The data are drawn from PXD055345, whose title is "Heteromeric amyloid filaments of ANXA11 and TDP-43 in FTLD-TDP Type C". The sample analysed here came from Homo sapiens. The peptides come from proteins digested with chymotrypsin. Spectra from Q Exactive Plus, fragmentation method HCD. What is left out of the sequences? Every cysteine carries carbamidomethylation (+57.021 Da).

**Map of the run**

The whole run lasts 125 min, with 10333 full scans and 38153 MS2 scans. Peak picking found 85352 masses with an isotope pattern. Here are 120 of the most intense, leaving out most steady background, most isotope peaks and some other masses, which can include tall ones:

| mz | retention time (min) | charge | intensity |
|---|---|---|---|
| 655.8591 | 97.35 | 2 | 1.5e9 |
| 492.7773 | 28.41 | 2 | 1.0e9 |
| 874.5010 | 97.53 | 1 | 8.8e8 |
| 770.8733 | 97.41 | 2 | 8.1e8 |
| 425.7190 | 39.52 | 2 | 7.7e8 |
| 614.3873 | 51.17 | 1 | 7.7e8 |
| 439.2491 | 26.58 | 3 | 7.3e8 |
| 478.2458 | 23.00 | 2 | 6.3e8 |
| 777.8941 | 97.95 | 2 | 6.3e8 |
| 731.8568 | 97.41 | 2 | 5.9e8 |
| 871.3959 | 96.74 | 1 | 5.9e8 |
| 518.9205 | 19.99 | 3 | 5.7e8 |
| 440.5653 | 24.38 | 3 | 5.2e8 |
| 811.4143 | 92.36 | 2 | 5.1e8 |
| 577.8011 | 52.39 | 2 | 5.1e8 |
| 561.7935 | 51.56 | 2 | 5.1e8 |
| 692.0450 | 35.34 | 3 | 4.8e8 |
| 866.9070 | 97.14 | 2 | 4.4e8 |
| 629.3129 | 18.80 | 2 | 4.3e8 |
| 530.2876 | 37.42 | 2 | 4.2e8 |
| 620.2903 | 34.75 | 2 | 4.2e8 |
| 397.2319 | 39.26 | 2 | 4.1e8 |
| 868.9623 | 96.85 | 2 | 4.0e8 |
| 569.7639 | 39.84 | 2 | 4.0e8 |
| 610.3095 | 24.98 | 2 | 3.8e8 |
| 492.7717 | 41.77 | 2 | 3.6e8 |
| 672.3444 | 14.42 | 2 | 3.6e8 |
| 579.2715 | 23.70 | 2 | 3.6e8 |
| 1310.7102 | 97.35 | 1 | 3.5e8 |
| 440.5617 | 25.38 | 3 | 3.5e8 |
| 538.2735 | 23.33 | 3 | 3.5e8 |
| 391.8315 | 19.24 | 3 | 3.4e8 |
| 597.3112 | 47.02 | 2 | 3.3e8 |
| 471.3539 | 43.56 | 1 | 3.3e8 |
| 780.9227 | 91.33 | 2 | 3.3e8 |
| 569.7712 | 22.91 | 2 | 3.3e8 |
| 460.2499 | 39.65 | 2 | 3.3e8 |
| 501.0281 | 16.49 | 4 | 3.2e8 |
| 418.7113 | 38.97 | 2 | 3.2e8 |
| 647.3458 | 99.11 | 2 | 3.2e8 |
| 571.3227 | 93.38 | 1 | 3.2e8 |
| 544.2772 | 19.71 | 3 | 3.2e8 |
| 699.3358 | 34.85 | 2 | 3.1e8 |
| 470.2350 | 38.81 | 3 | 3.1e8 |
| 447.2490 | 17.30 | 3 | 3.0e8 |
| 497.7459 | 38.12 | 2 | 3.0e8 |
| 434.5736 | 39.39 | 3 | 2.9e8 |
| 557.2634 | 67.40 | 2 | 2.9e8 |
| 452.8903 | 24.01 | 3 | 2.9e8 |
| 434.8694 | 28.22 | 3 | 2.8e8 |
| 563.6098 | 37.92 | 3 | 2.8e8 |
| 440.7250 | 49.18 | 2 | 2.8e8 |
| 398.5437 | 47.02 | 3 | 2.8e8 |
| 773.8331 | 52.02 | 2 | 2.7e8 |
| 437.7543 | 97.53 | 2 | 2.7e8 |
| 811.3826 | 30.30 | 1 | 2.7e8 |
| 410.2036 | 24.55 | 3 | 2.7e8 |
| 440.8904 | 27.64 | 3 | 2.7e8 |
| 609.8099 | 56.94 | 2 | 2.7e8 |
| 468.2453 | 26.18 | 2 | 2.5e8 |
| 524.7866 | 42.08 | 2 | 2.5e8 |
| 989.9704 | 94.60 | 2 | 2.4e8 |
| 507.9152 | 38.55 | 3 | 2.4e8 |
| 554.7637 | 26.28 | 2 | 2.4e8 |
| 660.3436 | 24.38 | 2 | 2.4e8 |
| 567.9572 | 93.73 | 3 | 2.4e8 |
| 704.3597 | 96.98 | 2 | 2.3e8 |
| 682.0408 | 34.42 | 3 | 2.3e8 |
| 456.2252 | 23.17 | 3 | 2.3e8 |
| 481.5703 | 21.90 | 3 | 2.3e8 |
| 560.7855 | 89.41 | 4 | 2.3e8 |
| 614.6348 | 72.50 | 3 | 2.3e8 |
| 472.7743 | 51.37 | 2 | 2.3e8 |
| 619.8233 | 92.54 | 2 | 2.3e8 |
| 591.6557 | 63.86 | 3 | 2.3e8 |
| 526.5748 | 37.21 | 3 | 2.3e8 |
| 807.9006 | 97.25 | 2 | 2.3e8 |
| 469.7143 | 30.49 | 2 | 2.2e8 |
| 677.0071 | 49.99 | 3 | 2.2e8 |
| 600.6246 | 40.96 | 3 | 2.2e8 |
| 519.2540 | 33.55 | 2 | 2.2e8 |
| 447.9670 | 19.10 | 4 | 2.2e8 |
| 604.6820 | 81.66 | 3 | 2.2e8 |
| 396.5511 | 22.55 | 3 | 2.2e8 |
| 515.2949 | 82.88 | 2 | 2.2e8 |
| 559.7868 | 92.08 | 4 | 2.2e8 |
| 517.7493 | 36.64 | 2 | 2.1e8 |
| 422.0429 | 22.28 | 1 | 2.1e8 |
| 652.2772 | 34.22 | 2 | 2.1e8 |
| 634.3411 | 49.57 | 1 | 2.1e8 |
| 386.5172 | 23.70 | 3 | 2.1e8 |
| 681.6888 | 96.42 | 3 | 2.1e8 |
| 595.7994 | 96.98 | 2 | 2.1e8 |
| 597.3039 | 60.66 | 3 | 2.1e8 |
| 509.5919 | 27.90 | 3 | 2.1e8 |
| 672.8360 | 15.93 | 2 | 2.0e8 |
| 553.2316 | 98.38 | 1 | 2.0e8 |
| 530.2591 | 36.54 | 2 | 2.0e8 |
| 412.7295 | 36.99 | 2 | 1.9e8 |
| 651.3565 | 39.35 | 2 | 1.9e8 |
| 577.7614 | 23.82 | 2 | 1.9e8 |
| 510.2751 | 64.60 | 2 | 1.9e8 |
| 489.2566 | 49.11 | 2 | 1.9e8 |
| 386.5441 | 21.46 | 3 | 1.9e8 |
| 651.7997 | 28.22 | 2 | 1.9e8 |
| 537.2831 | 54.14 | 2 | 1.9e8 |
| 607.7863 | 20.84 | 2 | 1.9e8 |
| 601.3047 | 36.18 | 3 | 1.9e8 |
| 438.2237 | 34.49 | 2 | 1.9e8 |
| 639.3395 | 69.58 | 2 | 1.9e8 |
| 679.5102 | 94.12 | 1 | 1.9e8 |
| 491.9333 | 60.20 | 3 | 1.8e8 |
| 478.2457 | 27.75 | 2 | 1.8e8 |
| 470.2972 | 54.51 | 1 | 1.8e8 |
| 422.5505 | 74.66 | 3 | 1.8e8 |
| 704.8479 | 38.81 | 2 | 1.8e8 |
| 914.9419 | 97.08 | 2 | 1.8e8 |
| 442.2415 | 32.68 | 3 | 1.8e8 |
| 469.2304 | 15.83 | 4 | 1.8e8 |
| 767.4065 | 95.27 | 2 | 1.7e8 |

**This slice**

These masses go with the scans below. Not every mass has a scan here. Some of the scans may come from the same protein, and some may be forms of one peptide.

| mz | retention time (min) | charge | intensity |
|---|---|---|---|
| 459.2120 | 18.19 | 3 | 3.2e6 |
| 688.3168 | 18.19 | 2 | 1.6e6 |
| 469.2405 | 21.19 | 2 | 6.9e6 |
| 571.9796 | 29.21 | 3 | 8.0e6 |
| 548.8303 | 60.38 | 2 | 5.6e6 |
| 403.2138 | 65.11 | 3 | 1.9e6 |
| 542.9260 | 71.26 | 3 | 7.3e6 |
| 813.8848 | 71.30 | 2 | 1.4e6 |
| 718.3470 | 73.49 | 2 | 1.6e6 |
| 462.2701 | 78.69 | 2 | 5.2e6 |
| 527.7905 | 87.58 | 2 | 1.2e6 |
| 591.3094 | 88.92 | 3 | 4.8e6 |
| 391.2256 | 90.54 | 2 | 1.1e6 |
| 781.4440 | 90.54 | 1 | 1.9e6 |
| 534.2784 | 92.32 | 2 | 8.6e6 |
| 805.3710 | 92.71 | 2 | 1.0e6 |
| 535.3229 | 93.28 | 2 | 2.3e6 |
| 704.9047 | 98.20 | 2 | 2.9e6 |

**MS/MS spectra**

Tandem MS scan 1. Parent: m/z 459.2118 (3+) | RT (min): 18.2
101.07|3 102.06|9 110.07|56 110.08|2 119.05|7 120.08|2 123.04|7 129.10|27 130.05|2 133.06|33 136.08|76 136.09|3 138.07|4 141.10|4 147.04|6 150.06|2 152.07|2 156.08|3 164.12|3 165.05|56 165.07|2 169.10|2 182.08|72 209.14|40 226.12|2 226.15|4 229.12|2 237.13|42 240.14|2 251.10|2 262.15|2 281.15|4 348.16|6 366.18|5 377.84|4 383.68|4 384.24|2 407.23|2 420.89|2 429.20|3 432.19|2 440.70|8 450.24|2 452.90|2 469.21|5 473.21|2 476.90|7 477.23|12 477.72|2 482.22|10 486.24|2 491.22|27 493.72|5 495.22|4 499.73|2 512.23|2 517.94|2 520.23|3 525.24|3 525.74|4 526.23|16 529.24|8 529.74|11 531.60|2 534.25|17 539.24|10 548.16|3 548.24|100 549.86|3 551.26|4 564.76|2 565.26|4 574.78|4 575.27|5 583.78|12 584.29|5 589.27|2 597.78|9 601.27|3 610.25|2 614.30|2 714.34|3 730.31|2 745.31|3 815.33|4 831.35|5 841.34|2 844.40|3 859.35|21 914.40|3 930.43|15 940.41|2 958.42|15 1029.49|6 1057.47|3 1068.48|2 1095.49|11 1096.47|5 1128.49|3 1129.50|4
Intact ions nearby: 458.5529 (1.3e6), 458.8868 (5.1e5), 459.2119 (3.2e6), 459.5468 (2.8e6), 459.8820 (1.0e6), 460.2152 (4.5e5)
Candidate peptides: {"HVEEDRNTNVY": "99%"}
Source protein: 17S U2 SnRNP complex component HTATSF1 (HTATSF1, O43719)
Peaks accounted for: 102.06 [immonium E], 110.07 [immonium H], 136.08 [immonium Y], 182.08 [y1], 209.14 [a2], 229.12 [VE internal], 237.13 [b2], 281.15 [y2], 348.16 [b3-18], 366.18 [b3], 383.68 [b6^2], 432.19 [b7-17^2], 440.70 [b7^2], 482.22 [b8-18^2], 486.24 [RNTN internal], 491.22 [b8^2], 495.22 [b4], 539.24 [b9-18^2], 548.24 [b9^2], 589.27 [b10-17^2], 597.78 [b10^2], 610.25 [b5], 1095.49 [b9]

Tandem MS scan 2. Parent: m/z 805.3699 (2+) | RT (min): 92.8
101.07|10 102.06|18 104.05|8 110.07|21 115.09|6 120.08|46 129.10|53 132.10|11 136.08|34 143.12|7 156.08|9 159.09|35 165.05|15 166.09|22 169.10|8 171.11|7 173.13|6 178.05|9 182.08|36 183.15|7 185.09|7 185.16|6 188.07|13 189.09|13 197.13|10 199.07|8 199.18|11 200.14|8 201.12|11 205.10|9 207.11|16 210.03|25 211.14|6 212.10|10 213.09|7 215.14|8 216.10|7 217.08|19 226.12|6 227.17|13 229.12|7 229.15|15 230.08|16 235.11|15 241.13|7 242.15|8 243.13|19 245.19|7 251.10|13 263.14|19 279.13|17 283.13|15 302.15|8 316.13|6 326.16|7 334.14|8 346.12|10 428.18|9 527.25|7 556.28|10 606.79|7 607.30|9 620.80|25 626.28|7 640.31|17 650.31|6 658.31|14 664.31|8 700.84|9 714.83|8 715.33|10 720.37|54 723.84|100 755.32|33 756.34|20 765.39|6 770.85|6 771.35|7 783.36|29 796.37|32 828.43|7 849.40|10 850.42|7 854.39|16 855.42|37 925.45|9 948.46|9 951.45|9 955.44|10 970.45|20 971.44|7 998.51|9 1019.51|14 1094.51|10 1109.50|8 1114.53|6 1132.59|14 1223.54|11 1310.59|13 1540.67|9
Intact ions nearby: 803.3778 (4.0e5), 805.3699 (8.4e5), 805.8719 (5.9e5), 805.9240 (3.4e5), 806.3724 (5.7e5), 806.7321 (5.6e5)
Candidate peptides: {"[Gln->pyro-Glu]-QWWRDVTRESTY": "99%"}
Source protein: Cytochrome c oxidase subunit 3 (MT-CO3, P00414)
Peaks accounted for: 101.07 [immonium Q], 102.06 [immonium E], 136.08 [immonium Y], 159.09 [immonium W], 182.08 [y1], 283.13 [y2], 556.28 [b8^2], 620.80 [b9^2], 640.31 [b4], 664.31 [b10^2], 714.83 [b11^2], 715.33 [b11^2 13C], 755.32 [b5], 756.34 [y6], 796.37 [p-18^2], 854.39 [b6], 855.42 [y7], 955.44 [b7], 970.45 [y8], 1094.51 [b8-17], 1109.50 [y9-17], 1223.54 [b9-17], 1310.59 [b10-17]

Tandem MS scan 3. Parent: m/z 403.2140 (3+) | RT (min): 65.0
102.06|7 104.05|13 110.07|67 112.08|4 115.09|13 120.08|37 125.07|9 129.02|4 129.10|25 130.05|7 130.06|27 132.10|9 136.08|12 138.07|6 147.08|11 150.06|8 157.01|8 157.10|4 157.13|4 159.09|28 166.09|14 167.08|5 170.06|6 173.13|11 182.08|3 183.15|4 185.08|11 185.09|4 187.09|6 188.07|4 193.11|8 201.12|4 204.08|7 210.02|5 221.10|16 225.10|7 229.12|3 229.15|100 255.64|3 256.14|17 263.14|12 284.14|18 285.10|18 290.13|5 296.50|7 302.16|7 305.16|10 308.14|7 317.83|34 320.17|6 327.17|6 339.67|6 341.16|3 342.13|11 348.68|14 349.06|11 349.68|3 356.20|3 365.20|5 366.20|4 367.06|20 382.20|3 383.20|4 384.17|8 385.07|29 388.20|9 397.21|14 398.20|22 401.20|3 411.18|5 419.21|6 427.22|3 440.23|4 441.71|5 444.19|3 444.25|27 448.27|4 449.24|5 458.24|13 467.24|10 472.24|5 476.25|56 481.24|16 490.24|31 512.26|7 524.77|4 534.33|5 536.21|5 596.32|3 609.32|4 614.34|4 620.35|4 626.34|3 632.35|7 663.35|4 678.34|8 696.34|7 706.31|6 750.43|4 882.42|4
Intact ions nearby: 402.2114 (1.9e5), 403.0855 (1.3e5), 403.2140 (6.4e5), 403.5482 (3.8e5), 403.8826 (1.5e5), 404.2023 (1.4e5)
Candidate peptides: {"HM[Oxidation]VKPSPWPL": "99%"}
Source protein: Cytochrome c oxidase subunit 3 (MT-CO3, P00414)
Peaks accounted for: 104.05 [immonium M], 110.07 [immonium H], 132.10 [y1], 159.09 [immonium W], 221.10 [b2-64], 229.15 [y2], 285.10 [b2], 305.16 [b5^2], 320.17 [b3-64], 339.67 [b6-18^2], 348.68 [b6^2], 384.17 [b3], 388.20 [b7-18^2], 397.21 [b7^2], 448.27 [b4-64], 481.24 [b8-18^2], 490.24 [b8^2], 512.26 [b4], 632.35 [b6-64], 678.34 [b6-18], 696.34 [b6]

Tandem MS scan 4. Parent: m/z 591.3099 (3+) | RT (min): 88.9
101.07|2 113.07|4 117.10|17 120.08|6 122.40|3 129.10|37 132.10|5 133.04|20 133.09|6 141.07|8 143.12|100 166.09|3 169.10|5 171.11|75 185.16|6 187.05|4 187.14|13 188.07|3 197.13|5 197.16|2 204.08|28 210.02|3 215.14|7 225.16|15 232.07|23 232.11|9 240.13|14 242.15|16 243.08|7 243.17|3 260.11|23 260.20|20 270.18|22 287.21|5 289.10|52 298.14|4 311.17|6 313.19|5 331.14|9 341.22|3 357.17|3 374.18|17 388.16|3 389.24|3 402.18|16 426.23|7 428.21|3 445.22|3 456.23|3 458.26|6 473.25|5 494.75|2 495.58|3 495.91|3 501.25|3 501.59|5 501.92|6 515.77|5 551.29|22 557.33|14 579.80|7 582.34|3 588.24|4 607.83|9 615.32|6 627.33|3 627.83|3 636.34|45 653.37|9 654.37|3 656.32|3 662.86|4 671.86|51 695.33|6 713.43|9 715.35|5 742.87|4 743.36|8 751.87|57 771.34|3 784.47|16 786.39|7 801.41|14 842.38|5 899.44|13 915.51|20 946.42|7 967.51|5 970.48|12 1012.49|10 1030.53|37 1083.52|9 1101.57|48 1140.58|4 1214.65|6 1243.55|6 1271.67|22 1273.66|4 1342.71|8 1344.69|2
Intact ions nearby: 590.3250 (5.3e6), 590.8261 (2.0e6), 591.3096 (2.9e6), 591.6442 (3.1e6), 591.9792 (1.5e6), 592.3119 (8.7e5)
Candidate peptides: {"GLVCAGLADMARPAEKL": "99%"}
Source protein: Mitochondrial pyruvate carrier 2 (MPC2, O95563)
Peaks accounted for: 132.10 [y1], 133.04 [immonium C(cam)], 143.12 [a2], 169.10 [PA internal], 171.11 [b2], 204.08 [CA-28 internal], 232.07 [CA internal], 232.11 [VC-28 internal], 242.15 [AGL internal], 243.17 [y2-17], 260.11 [VC internal], 260.20 [y2], 270.18 [b3], 289.10 [CAG internal], 298.14 [PAE internal], 313.19 [AGLA internal], 331.14 [VCA internal], 388.16 [VCAG internal], 389.24 [y3], 402.18 [CAGL internal], 426.23 [PAEK internal], 458.26 [y8^2], 473.25 [a5], 501.25 [b5], 501.59 [y14^3], 501.92 [y14^3 13C], 515.77 [y9^2], 551.29 [y10^2], 557.33 [y5], 607.83 [y11^2], 627.33 [y12-18^2], 627.83 [y12-17^2], 636.34 [y12^2], 662.86 [y13-18^2], 671.86 [y13^2], 713.43 [y6], 742.87 [y14-18^2], 743.36 [y14-17^2], 751.87 [y14^2], 784.47 [y7], 801.41 [y15^2], 915.51 [y8], 1030.53 [y9], 1101.57 [y10], 1214.65 [y11], 1271.67 [y12], 1342.71 [y13]

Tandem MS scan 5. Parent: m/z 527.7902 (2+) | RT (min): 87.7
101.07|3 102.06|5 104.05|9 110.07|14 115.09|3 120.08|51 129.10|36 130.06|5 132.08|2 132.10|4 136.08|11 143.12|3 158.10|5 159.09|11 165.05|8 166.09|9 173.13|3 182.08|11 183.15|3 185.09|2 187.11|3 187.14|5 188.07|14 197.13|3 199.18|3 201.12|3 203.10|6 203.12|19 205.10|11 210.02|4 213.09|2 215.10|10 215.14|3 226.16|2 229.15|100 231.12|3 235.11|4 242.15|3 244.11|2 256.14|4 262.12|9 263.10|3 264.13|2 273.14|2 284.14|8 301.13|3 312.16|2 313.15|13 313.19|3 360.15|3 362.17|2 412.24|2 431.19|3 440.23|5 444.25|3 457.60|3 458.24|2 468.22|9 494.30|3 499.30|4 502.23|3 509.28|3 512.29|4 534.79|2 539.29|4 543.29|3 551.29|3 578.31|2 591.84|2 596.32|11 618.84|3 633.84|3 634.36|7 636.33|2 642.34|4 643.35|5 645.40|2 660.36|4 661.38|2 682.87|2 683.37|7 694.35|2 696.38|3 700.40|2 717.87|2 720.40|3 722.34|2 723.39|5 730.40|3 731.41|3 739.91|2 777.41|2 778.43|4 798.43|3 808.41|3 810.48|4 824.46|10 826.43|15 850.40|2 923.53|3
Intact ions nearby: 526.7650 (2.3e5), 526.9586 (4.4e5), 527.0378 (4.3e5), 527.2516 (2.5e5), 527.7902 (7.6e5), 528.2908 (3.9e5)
Against scan 3, this peptide measures about 153.05 Da lighter. Recurring here: that scan's y1 and y2. Shifted by that mass: that scan's b3 to 231.12 (b2 here), b6 to 543.29 (b5 here).
Candidate peptides: {"MVKPSPWPL": "99%"}
Source protein: Cytochrome c oxidase subunit 3 (MT-CO3, P00414)
Peaks accounted for: 104.05 [immonium M], 132.10 [y1], 159.09 [immonium W], 203.12 [a2], 229.15 [y2], 231.12 [b2], 313.19 [KPS internal], 468.22 [PSPW internal], 512.29 [y4], 543.29 [b5], 798.43 [a7], 808.41 [b7-18], 824.46 [y7], 826.43 [b7], 923.53 [y8]

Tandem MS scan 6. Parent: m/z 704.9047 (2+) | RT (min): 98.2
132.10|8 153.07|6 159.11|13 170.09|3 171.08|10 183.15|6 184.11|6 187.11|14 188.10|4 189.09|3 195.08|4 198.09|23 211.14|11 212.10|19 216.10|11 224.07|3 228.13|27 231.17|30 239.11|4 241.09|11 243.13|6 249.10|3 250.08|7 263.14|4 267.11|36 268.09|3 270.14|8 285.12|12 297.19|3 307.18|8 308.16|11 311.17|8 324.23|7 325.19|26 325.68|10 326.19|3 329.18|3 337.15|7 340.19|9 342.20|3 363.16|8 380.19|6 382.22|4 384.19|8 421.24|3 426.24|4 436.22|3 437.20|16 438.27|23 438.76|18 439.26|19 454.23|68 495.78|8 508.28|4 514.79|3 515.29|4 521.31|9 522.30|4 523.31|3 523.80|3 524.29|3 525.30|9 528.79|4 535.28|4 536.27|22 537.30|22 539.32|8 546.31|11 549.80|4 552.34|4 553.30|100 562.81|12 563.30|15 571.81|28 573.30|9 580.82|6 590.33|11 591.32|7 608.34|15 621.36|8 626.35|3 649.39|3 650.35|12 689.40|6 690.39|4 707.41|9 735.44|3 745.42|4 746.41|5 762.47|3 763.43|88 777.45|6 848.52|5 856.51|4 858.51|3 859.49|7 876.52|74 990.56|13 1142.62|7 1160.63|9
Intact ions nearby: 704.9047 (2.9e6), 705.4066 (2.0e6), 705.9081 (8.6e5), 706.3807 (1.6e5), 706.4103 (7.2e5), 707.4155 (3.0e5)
Candidate peptides: {"NPLEVPLLNTSVL": "99%"}
Source protein: Cytochrome c oxidase subunit 3 (MT-CO3, P00414)
Peaks accounted for: 132.10 [y1], 159.11 [SV-28 internal], 171.08 [TS-18 internal], 183.15 [PL-28 internal], 184.11 [a2], 187.11 [SV internal], 188.10 [NT-28 internal], 189.09 [TS internal], 195.08 [b2-17], 198.09 [NT-18 internal], 211.14 [PL internal], 212.10 [b2], 216.10 [NT internal], 228.13 [LN internal], 231.17 [y2], 243.13 [LE internal], 297.19 [a3], 307.18 [b3-18], 308.16 [b3-17], 311.17 [LNT-18 internal], 324.23 [PLL internal], 325.19 [b3], 329.18 [LNT internal], 340.19 [PLE internal], 342.20 [LEV internal], 426.24 [a4], 436.22 [b4-18], 437.20 [b4-17], 438.27 [PLLN internal], 439.26 [PLEV internal], 454.23 [b4], 515.29 [y5-18], 525.30 [a5], 535.28 [b5-18], 536.27 [b5-17], 539.32 [PLLNT internal], 553.30 [b5], 626.35 [PLLNTS internal], 649.39 [PLEVPL internal], 650.35 [b6], 735.44 [a7], 745.42 [b7-18], 746.41 [b7-17], 763.43 [b7], 848.52 [a8], 856.51 [y8], 858.51 [b8-18], 859.49 [b8-17], 876.52 [b8], 990.56 [b9], 1160.63 [b11-18]

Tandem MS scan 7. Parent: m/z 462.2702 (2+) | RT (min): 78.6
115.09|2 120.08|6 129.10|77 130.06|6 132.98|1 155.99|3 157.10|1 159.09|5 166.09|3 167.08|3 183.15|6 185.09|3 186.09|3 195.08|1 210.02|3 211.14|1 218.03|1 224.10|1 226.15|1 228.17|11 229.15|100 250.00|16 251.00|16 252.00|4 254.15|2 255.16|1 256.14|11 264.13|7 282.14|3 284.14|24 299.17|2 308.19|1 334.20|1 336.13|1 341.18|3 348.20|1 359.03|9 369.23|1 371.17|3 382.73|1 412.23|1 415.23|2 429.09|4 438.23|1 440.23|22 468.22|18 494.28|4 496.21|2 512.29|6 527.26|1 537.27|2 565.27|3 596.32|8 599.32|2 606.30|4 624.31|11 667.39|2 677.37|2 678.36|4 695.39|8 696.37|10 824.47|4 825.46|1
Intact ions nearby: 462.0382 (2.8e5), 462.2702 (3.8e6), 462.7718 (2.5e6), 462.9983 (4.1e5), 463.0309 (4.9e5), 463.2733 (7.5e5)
Relative to scan 5, this peptide measures about 131.04 Da lighter. Recurring here: scan 5's y2, y4 and y7. Shifted by that mass: that scan's b7 to 695.39 (b6 here).
Candidate peptides: {"VKPSPWPL": "99%"}
Source protein: Cytochrome c oxidase subunit 3 (MT-CO3, P00414)
Peaks accounted for: 159.09 [immonium W], 211.14 [b2-17], 228.17 [b2], 229.15 [y2], 255.16 [b5^2], 264.13 [PSP-18 internal], 282.14 [PSP internal], 308.19 [b3-17], 348.20 [b6^2], 371.17 [SPW internal], 415.23 [y3], 468.22 [PSPW internal], 494.28 [y4-18], 512.29 [y4], 565.27 [PSPWP internal], 599.32 [y5], 667.39 [a6], 677.37 [b6-18], 678.36 [b6-17], 695.39 [b6], 696.37 [y6], 824.47 [y7]

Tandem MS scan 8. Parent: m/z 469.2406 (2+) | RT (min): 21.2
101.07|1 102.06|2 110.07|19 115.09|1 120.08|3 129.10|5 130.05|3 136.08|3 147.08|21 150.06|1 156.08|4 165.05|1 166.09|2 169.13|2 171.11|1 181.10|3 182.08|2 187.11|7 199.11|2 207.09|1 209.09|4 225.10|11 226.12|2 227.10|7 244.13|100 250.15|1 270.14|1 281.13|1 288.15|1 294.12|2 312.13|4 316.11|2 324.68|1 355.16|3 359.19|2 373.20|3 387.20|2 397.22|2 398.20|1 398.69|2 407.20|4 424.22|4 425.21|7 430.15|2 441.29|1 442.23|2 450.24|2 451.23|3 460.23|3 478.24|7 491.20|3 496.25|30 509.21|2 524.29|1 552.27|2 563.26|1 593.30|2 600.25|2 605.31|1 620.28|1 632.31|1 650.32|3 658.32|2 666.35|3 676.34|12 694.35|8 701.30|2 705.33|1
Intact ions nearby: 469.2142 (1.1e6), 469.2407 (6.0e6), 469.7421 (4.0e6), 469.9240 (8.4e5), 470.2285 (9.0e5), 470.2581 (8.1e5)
Candidate peptides: {"HSSLAPTPQ": "99%"}
Source protein: Cytochrome c oxidase subunit 3 (MT-CO3, P00414)
Peaks accounted for: 101.07 [immonium Q], 110.07 [immonium H], 130.05 [y1-17], 147.08 [y1], 171.11 [PT-28 internal], 181.10 [PT-18 internal], 199.11 [PT internal], 207.09 [b2-18], 225.10 [b2], 226.12 [y2-18], 227.10 [y2-17], 244.13 [y2], 270.14 [APT internal], 288.15 [SSL internal], 294.12 [b3-18], 312.13 [b3], 359.19 [SSLA internal], 387.20 [b8-18^2], 397.22 [a4], 407.20 [b4-18], 424.22 [y4-18], 425.21 [b4], 442.23 [y4], 460.23 [p-18^2], 478.24 [b5-18], 496.25 [b5], 593.30 [b6], 666.35 [a7], 676.34 [b7-18], 694.35 [b7]

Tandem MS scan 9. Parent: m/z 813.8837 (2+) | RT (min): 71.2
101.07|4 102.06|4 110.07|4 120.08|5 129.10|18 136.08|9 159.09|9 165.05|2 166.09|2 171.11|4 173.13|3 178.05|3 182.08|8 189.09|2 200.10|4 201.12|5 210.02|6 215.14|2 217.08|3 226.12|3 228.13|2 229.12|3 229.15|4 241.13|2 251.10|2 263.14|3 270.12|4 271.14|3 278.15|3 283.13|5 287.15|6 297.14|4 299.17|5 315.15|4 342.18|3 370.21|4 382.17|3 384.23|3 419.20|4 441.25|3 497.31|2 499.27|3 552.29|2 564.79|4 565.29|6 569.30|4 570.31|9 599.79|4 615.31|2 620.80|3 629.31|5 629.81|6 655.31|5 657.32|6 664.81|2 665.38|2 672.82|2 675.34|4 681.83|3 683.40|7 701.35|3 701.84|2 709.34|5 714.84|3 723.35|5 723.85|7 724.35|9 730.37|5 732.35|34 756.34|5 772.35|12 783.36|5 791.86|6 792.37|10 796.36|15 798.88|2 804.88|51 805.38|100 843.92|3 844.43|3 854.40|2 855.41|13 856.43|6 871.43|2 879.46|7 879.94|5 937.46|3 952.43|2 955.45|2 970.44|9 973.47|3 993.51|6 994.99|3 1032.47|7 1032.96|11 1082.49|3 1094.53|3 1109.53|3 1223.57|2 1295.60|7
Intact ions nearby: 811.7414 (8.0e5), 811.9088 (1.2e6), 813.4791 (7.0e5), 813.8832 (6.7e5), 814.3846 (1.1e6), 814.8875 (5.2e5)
Relative to scan 2, this peptide measures about 17.03 Da heavier. Shared peaks include that scan's y1, y2, y6, y7 and y8. Moved by the same mass, divided by the ion's charge: that scan's b5 to 772.35, b6 to 871.43, b8^2 to 564.79, b9^2 to 629.31, b10^2 to 672.82.
Candidate peptides: {"QWWRDVTRESTY": "99%"}
Source protein: Cytochrome c oxidase subunit 3 (MT-CO3, P00414)
Peaks accounted for: 101.07 [a1], 102.06 [immonium E], 136.08 [immonium Y], 159.09 [immonium W], 173.13 [VT-28 internal], 182.08 [y1], 189.09 [ST internal], 201.12 [VT internal], 217.08 [ES internal], 283.13 [y2], 287.15 [a2], 297.14 [b2-18], 315.15 [b2], 419.20 [y7-18^2], 564.79 [b8^2], 565.29 [b8^2 13C], 620.80 [b9-17^2], 629.31 [b9^2], 629.81 [b9^2 13C], 655.31 [y5], 657.32 [b4], 672.82 [b10^2], 714.84 [b11-17^2], 723.35 [b11^2], 723.85 [b11^2 13C], 724.35 [b11^2 13C2], 756.34 [y6], 772.35 [b5], 804.88 [p-18^2], 805.38 [p-17^2], 854.40 [b6-17], 855.41 [y7], 871.43 [b6], 952.43 [y8-18], 955.45 [b7-17], 970.44 [y8], 1109.53 [y9-17], 1295.60 [y10-17]

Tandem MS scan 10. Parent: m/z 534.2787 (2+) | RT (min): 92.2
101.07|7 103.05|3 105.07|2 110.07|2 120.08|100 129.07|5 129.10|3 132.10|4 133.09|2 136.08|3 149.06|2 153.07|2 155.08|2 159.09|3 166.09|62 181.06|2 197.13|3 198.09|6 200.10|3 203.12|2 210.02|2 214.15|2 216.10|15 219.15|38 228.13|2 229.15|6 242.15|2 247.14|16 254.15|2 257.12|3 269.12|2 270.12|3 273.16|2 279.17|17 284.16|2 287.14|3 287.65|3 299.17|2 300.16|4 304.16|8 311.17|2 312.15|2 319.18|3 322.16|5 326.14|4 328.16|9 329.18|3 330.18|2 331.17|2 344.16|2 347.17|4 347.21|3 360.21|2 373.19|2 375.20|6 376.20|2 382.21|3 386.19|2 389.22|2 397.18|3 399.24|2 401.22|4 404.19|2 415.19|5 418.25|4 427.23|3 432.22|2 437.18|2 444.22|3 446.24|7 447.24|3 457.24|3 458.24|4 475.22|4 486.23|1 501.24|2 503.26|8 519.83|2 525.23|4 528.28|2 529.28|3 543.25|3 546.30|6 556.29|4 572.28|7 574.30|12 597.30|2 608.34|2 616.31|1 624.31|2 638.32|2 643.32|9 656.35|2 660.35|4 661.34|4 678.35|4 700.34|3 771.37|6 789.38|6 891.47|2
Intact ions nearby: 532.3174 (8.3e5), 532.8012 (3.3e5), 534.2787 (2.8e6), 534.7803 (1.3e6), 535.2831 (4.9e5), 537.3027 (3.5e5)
Candidate peptides: {"FVGAAGASQLF": "99%"}
Source protein: Mitochondrial pyruvate carrier 2 (MPC2, O95563)
Peaks accounted for: 101.07 [immonium Q], 120.08 [immonium F], 129.07 [GA internal], 166.09 [y1], 198.09 [SQ-18 internal], 200.10 [GAA internal], 214.15 [QL-28 internal], 216.10 [SQ internal], 219.15 [a2], 228.13 [VGA internal], 242.15 [QL internal], 247.14 [b2], 257.12 [GAAG internal], 269.12 [ASQ-18 internal], 279.17 [y2], 287.14 [ASQ internal], 299.17 [VGAA internal], 304.16 [b3], 344.16 [GASQ internal], 347.21 [a4], 375.20 [b4], 389.22 [y3-18], 418.25 [a5], 446.24 [b5], 503.26 [b6], 546.30 [a7], 556.29 [b7-18], 574.30 [b7], 643.32 [b8-18], 661.34 [b8], 771.37 [b9-18], 789.38 [b9]

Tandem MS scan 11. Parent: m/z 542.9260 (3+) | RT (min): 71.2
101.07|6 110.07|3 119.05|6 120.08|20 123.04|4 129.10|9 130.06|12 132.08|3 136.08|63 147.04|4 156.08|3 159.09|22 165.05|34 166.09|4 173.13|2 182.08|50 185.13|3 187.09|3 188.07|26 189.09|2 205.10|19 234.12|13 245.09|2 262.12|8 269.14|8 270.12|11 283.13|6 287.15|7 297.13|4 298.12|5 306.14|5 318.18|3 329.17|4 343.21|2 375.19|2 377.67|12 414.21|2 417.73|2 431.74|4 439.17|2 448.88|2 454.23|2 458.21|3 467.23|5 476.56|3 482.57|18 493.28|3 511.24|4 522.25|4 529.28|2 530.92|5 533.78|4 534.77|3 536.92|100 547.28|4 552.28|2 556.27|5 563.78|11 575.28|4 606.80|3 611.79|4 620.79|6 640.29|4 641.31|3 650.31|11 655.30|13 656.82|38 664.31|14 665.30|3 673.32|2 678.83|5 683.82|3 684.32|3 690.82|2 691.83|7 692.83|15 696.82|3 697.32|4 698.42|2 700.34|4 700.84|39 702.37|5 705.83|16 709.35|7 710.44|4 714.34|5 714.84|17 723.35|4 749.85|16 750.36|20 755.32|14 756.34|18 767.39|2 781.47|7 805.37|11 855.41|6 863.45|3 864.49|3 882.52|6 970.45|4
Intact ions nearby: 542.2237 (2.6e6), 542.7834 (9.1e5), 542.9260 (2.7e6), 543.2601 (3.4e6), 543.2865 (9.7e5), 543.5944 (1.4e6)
Same neutral mass as scan 9, at another charge and at about the same time. The peaks in common include scan 9's b11^2, y1, y2, y5, y6, y7 and y8.
Candidate peptides: {"QWWRDVTRESTY": "99%"}
Source protein: Cytochrome c oxidase subunit 3 (MT-CO3, P00414)
Peaks accounted for: 101.07 [a1], 136.08 [immonium Y], 159.09 [immonium W], 182.08 [y1], 189.09 [ST internal], 283.13 [y2], 287.15 [a2], 297.13 [b2-18], 298.12 [b2-17], 329.17 [b4^2], 377.67 [b5-18^2], 458.21 [WRD internal], 536.92 [p-18^3], 556.27 [b8-17^2], 563.78 [y9^2], 620.79 [b9-17^2], 640.29 [b4-17], 655.30 [y5], 656.82 [y10^2], 664.31 [b10-17^2], 714.34 [b11-18^2], 714.84 [b11-17^2], 723.35 [b11^2], 749.85 [y11^2], 750.36 [y11^2 13C], 755.32 [b5-17], 756.34 [y6], 855.41 [y7], 970.45 [y8]

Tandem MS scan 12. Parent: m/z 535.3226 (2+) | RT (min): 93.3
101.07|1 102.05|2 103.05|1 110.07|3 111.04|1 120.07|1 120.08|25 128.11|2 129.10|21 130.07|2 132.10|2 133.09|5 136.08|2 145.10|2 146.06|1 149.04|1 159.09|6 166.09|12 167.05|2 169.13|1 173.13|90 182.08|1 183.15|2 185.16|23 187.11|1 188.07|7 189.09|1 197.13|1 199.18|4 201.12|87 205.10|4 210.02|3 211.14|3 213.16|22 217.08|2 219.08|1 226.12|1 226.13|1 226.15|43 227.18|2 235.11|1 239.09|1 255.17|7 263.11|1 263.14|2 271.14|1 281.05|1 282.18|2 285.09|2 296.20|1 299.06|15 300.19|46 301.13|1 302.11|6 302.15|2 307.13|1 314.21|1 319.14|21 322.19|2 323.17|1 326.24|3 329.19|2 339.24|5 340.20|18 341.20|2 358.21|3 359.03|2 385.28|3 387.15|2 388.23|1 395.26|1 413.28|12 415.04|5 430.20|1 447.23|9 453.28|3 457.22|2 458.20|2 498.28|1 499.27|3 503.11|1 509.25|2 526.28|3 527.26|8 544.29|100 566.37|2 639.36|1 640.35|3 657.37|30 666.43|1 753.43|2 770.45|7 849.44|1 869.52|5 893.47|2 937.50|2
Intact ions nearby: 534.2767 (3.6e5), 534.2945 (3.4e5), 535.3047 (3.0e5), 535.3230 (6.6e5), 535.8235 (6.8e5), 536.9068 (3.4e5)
Candidate peptides: {"SLVIIPKNW": "99%"}
Source protein: Mitochondrial pyruvate carrier 2 (MPC2, O95563)
Peaks accounted for: 159.09 [immonium W], 173.13 [a2], 183.15 [IP-28 internal], 185.16 [LV-28 internal], 199.18 [II-28 internal], 201.12 [b2], 205.10 [y1], 211.14 [IP internal], 213.16 [LV internal], 226.15 [PK internal], 227.18 [II internal], 282.18 [b3-18], 300.19 [b3], 301.13 [y2-18], 302.11 [y2-17], 319.14 [y2], 326.24 [LVI internal], 329.19 [y5^2], 339.24 [IPK internal], 340.20 [PKN internal], 385.28 [a4], 395.26 [b4-18], 413.28 [b4], 430.20 [y3-17], 447.23 [y3], 453.28 [IPKN internal], 526.28 [y4-18], 527.26 [y4-17], 544.29 [y4], 640.35 [y5-17], 657.37 [y5], 753.43 [y6-17], 770.45 [y6], 869.52 [y7]

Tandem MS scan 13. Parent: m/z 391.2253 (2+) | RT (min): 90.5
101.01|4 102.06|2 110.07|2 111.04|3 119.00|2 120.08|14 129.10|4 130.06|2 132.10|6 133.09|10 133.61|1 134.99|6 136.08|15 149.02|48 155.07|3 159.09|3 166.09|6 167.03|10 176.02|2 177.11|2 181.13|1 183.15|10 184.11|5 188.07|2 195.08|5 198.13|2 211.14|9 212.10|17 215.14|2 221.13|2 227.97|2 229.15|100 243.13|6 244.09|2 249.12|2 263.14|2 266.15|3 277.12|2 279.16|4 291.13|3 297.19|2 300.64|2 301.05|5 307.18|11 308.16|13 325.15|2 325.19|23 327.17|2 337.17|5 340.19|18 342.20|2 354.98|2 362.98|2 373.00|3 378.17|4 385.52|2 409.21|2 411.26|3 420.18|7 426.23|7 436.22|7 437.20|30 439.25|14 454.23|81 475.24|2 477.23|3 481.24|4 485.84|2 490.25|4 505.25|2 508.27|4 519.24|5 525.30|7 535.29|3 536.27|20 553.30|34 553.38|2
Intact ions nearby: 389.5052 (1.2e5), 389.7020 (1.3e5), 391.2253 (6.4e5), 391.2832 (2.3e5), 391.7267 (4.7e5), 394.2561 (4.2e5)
Against scan 6, this peptide measures about 627.36 Da lighter. Recurring here: that scan's b2, b3, b4, b5 and y1. Moved by the same mass: scan 6's y8 to 229.15 (y2 here).
Candidate peptides: {"NPLEVPL": "90%"}
Source protein: Cytochrome c oxidase subunit 3 (MT-CO3, P00414)
Peaks accounted for: 102.06 [immonium E], 132.10 [y1], 184.11 [a2], 195.08 [b2-17], 211.14 [y2-18], 212.10 [b2], 215.14 [LE-28 internal], 229.15 [y2], 243.13 [LE internal], 297.19 [a3], 307.18 [b3-18], 308.16 [b3-17], 325.19 [b3], 340.19 [PLE internal], 342.20 [LEV internal], 426.23 [a4], 436.22 [b4-18], 437.20 [b4-17], 439.25 [y4-18], 454.23 [b4], 525.30 [a5], 535.29 [b5-18], 536.27 [b5-17], 553.30 [b5]

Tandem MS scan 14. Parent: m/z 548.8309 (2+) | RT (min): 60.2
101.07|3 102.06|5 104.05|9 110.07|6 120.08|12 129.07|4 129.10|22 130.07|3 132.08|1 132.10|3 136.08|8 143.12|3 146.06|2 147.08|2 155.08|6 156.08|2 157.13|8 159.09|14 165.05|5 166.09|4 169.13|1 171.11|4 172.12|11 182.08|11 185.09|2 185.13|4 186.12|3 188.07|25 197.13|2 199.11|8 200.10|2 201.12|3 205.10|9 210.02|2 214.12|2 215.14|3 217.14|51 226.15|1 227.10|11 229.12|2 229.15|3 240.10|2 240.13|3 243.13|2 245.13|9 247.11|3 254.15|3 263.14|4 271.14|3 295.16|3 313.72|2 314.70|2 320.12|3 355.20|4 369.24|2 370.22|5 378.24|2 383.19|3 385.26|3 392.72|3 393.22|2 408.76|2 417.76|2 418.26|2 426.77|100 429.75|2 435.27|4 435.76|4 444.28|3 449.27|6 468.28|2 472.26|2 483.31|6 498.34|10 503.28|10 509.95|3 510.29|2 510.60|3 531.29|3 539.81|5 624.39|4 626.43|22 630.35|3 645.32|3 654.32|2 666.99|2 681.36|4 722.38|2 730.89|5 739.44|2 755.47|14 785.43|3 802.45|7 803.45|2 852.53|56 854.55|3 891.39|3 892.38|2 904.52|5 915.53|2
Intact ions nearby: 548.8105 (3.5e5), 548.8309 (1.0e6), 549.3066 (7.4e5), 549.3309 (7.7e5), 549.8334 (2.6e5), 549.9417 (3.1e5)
Candidate peptides: {"MLPEKLRPL": "99%"}
Source protein: Mitochondrial pyruvate carrier 2 (MPC2, O95563)
Peaks accounted for: 102.06 [immonium E], 104.05 [immonium M], 132.10 [y1], 199.11 [PE-28 internal], 217.14 [a2], 227.10 [PE internal], 229.15 [y2], 245.13 [b2], 313.72 [y5^2], 355.20 [PEK internal], 369.24 [y6-18^2], 378.24 [y6^2], 385.26 [y3], 417.76 [y7-18^2], 418.26 [y7-17^2], 426.77 [y7^2], 483.31 [y8^2], 498.34 [y4], 626.43 [y5], 755.47 [y6], 852.53 [y7]

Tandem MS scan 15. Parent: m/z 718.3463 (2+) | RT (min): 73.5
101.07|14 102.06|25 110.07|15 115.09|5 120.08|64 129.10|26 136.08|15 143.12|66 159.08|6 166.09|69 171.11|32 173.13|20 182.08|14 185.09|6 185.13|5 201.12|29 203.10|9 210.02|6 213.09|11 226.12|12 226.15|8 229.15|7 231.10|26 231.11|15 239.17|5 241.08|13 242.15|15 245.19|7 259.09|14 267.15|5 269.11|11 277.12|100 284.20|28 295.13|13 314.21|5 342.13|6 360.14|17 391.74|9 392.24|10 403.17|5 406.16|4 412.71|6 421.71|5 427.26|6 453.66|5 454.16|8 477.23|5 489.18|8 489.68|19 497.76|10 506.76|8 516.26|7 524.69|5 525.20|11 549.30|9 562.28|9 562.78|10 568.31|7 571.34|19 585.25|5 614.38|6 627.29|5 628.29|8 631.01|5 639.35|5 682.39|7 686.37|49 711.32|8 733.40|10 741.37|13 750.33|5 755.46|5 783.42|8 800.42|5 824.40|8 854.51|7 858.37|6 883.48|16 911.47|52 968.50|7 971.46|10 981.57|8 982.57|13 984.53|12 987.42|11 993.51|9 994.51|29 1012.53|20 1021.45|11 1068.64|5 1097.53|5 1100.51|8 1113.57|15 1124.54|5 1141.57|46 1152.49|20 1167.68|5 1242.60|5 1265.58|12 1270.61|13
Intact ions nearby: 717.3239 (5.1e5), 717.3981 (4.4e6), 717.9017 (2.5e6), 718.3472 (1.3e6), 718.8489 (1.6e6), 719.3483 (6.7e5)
Candidate peptides: {"GIIMRDPQTEEF": "99%"}
Source protein: 17S U2 SnRNP complex component HTATSF1 (HTATSF1, O43719)
Peaks accounted for: 101.07 [immonium Q], 102.06 [immonium E], 120.08 [immonium F], 143.12 [a2], 166.09 [y1], 171.11 [b2], 185.09 [DP-28 internal], 203.10 [TE-28 internal], 213.09 [DP internal], 226.12 [PQ internal], 231.10 [TE internal], 277.12 [y2-18], 284.20 [b3], 295.13 [y2], 342.13 [TEE-18 internal], 360.14 [TEE internal], 403.17 [MRD internal], 406.16 [y3-18], 497.76 [b9-18^2], 506.76 [b9^2], 516.26 [IMRD internal], 562.28 [b10-18^2], 562.78 [b10-18^2 13C], 571.34 [b5], 585.25 [PQTEE internal], 627.29 [b11-17^2], 686.37 [b6], 750.33 [y6], 783.42 [b7], 883.48 [a8], 911.47 [b8], 984.53 [a9], 994.51 [b9-18], 1012.53 [b9], 1021.45 [y8], 1113.57 [a10], 1124.54 [b10-17], 1141.57 [b10], 1152.49 [y9], 1265.58 [y10], 1270.61 [b11]

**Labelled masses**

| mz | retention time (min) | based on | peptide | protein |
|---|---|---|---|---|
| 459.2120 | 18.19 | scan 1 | HVEEDRNTNVY | HTATSF1 |
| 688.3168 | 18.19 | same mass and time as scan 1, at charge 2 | HVEEDRNTNVY | HTATSF1 |
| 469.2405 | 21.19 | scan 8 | HSSLAPTPQ | MT-CO3 |
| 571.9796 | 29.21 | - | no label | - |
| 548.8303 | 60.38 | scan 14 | MLPEKLRPL | MPC2 |
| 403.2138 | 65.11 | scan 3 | HM[Oxidation]VKPSPWPL | MT-CO3 |
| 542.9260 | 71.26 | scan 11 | QWWRDVTRESTY | MT-CO3 |
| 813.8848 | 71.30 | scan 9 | QWWRDVTRESTY | MT-CO3 |
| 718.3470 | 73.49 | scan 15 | GIIMRDPQTEEF | HTATSF1 |
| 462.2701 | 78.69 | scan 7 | VKPSPWPL | MT-CO3 |
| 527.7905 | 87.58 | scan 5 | MVKPSPWPL | MT-CO3 |
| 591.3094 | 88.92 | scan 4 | GLVCAGLADMARPAEKL | MPC2 |
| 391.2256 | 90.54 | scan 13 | NPLEVPL | MT-CO3 |
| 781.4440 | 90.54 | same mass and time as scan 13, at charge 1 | NPLEVPL | MT-CO3 |
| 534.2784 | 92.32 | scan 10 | FVGAAGASQLF | MPC2 |
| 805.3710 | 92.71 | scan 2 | [Gln->pyro-Glu]-QWWRDVTRESTY | MT-CO3 |
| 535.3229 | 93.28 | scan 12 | SLVIIPKNW | MPC2 |
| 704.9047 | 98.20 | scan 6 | NPLEVPLLNTSVL | MT-CO3 |

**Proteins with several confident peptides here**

- Scans 1 and 15: 2 peptides of 17S U2 SnRNP complex component HTATSF1 (HTATSF1, O43719). These scans cover residues 126-136 and 157-168 of its 755 residues.
- Scans 2, 3, 5, 6, 7, 8, 9, 11 and 13: 7 peptides of Cytochrome c oxidase subunit 3 (MT-CO3, P00414). These scans cover residues 9-18, 56-67, 103-111 and 125-137 of its 261 residues.
- Scans 4, 10, 12 and 14: 4 peptides of Mitochondrial pyruvate carrier 2 (MPC2, O95563). These scans cover residues 23-31, 51-67, 86-94 and 102-112 of its 127 residues.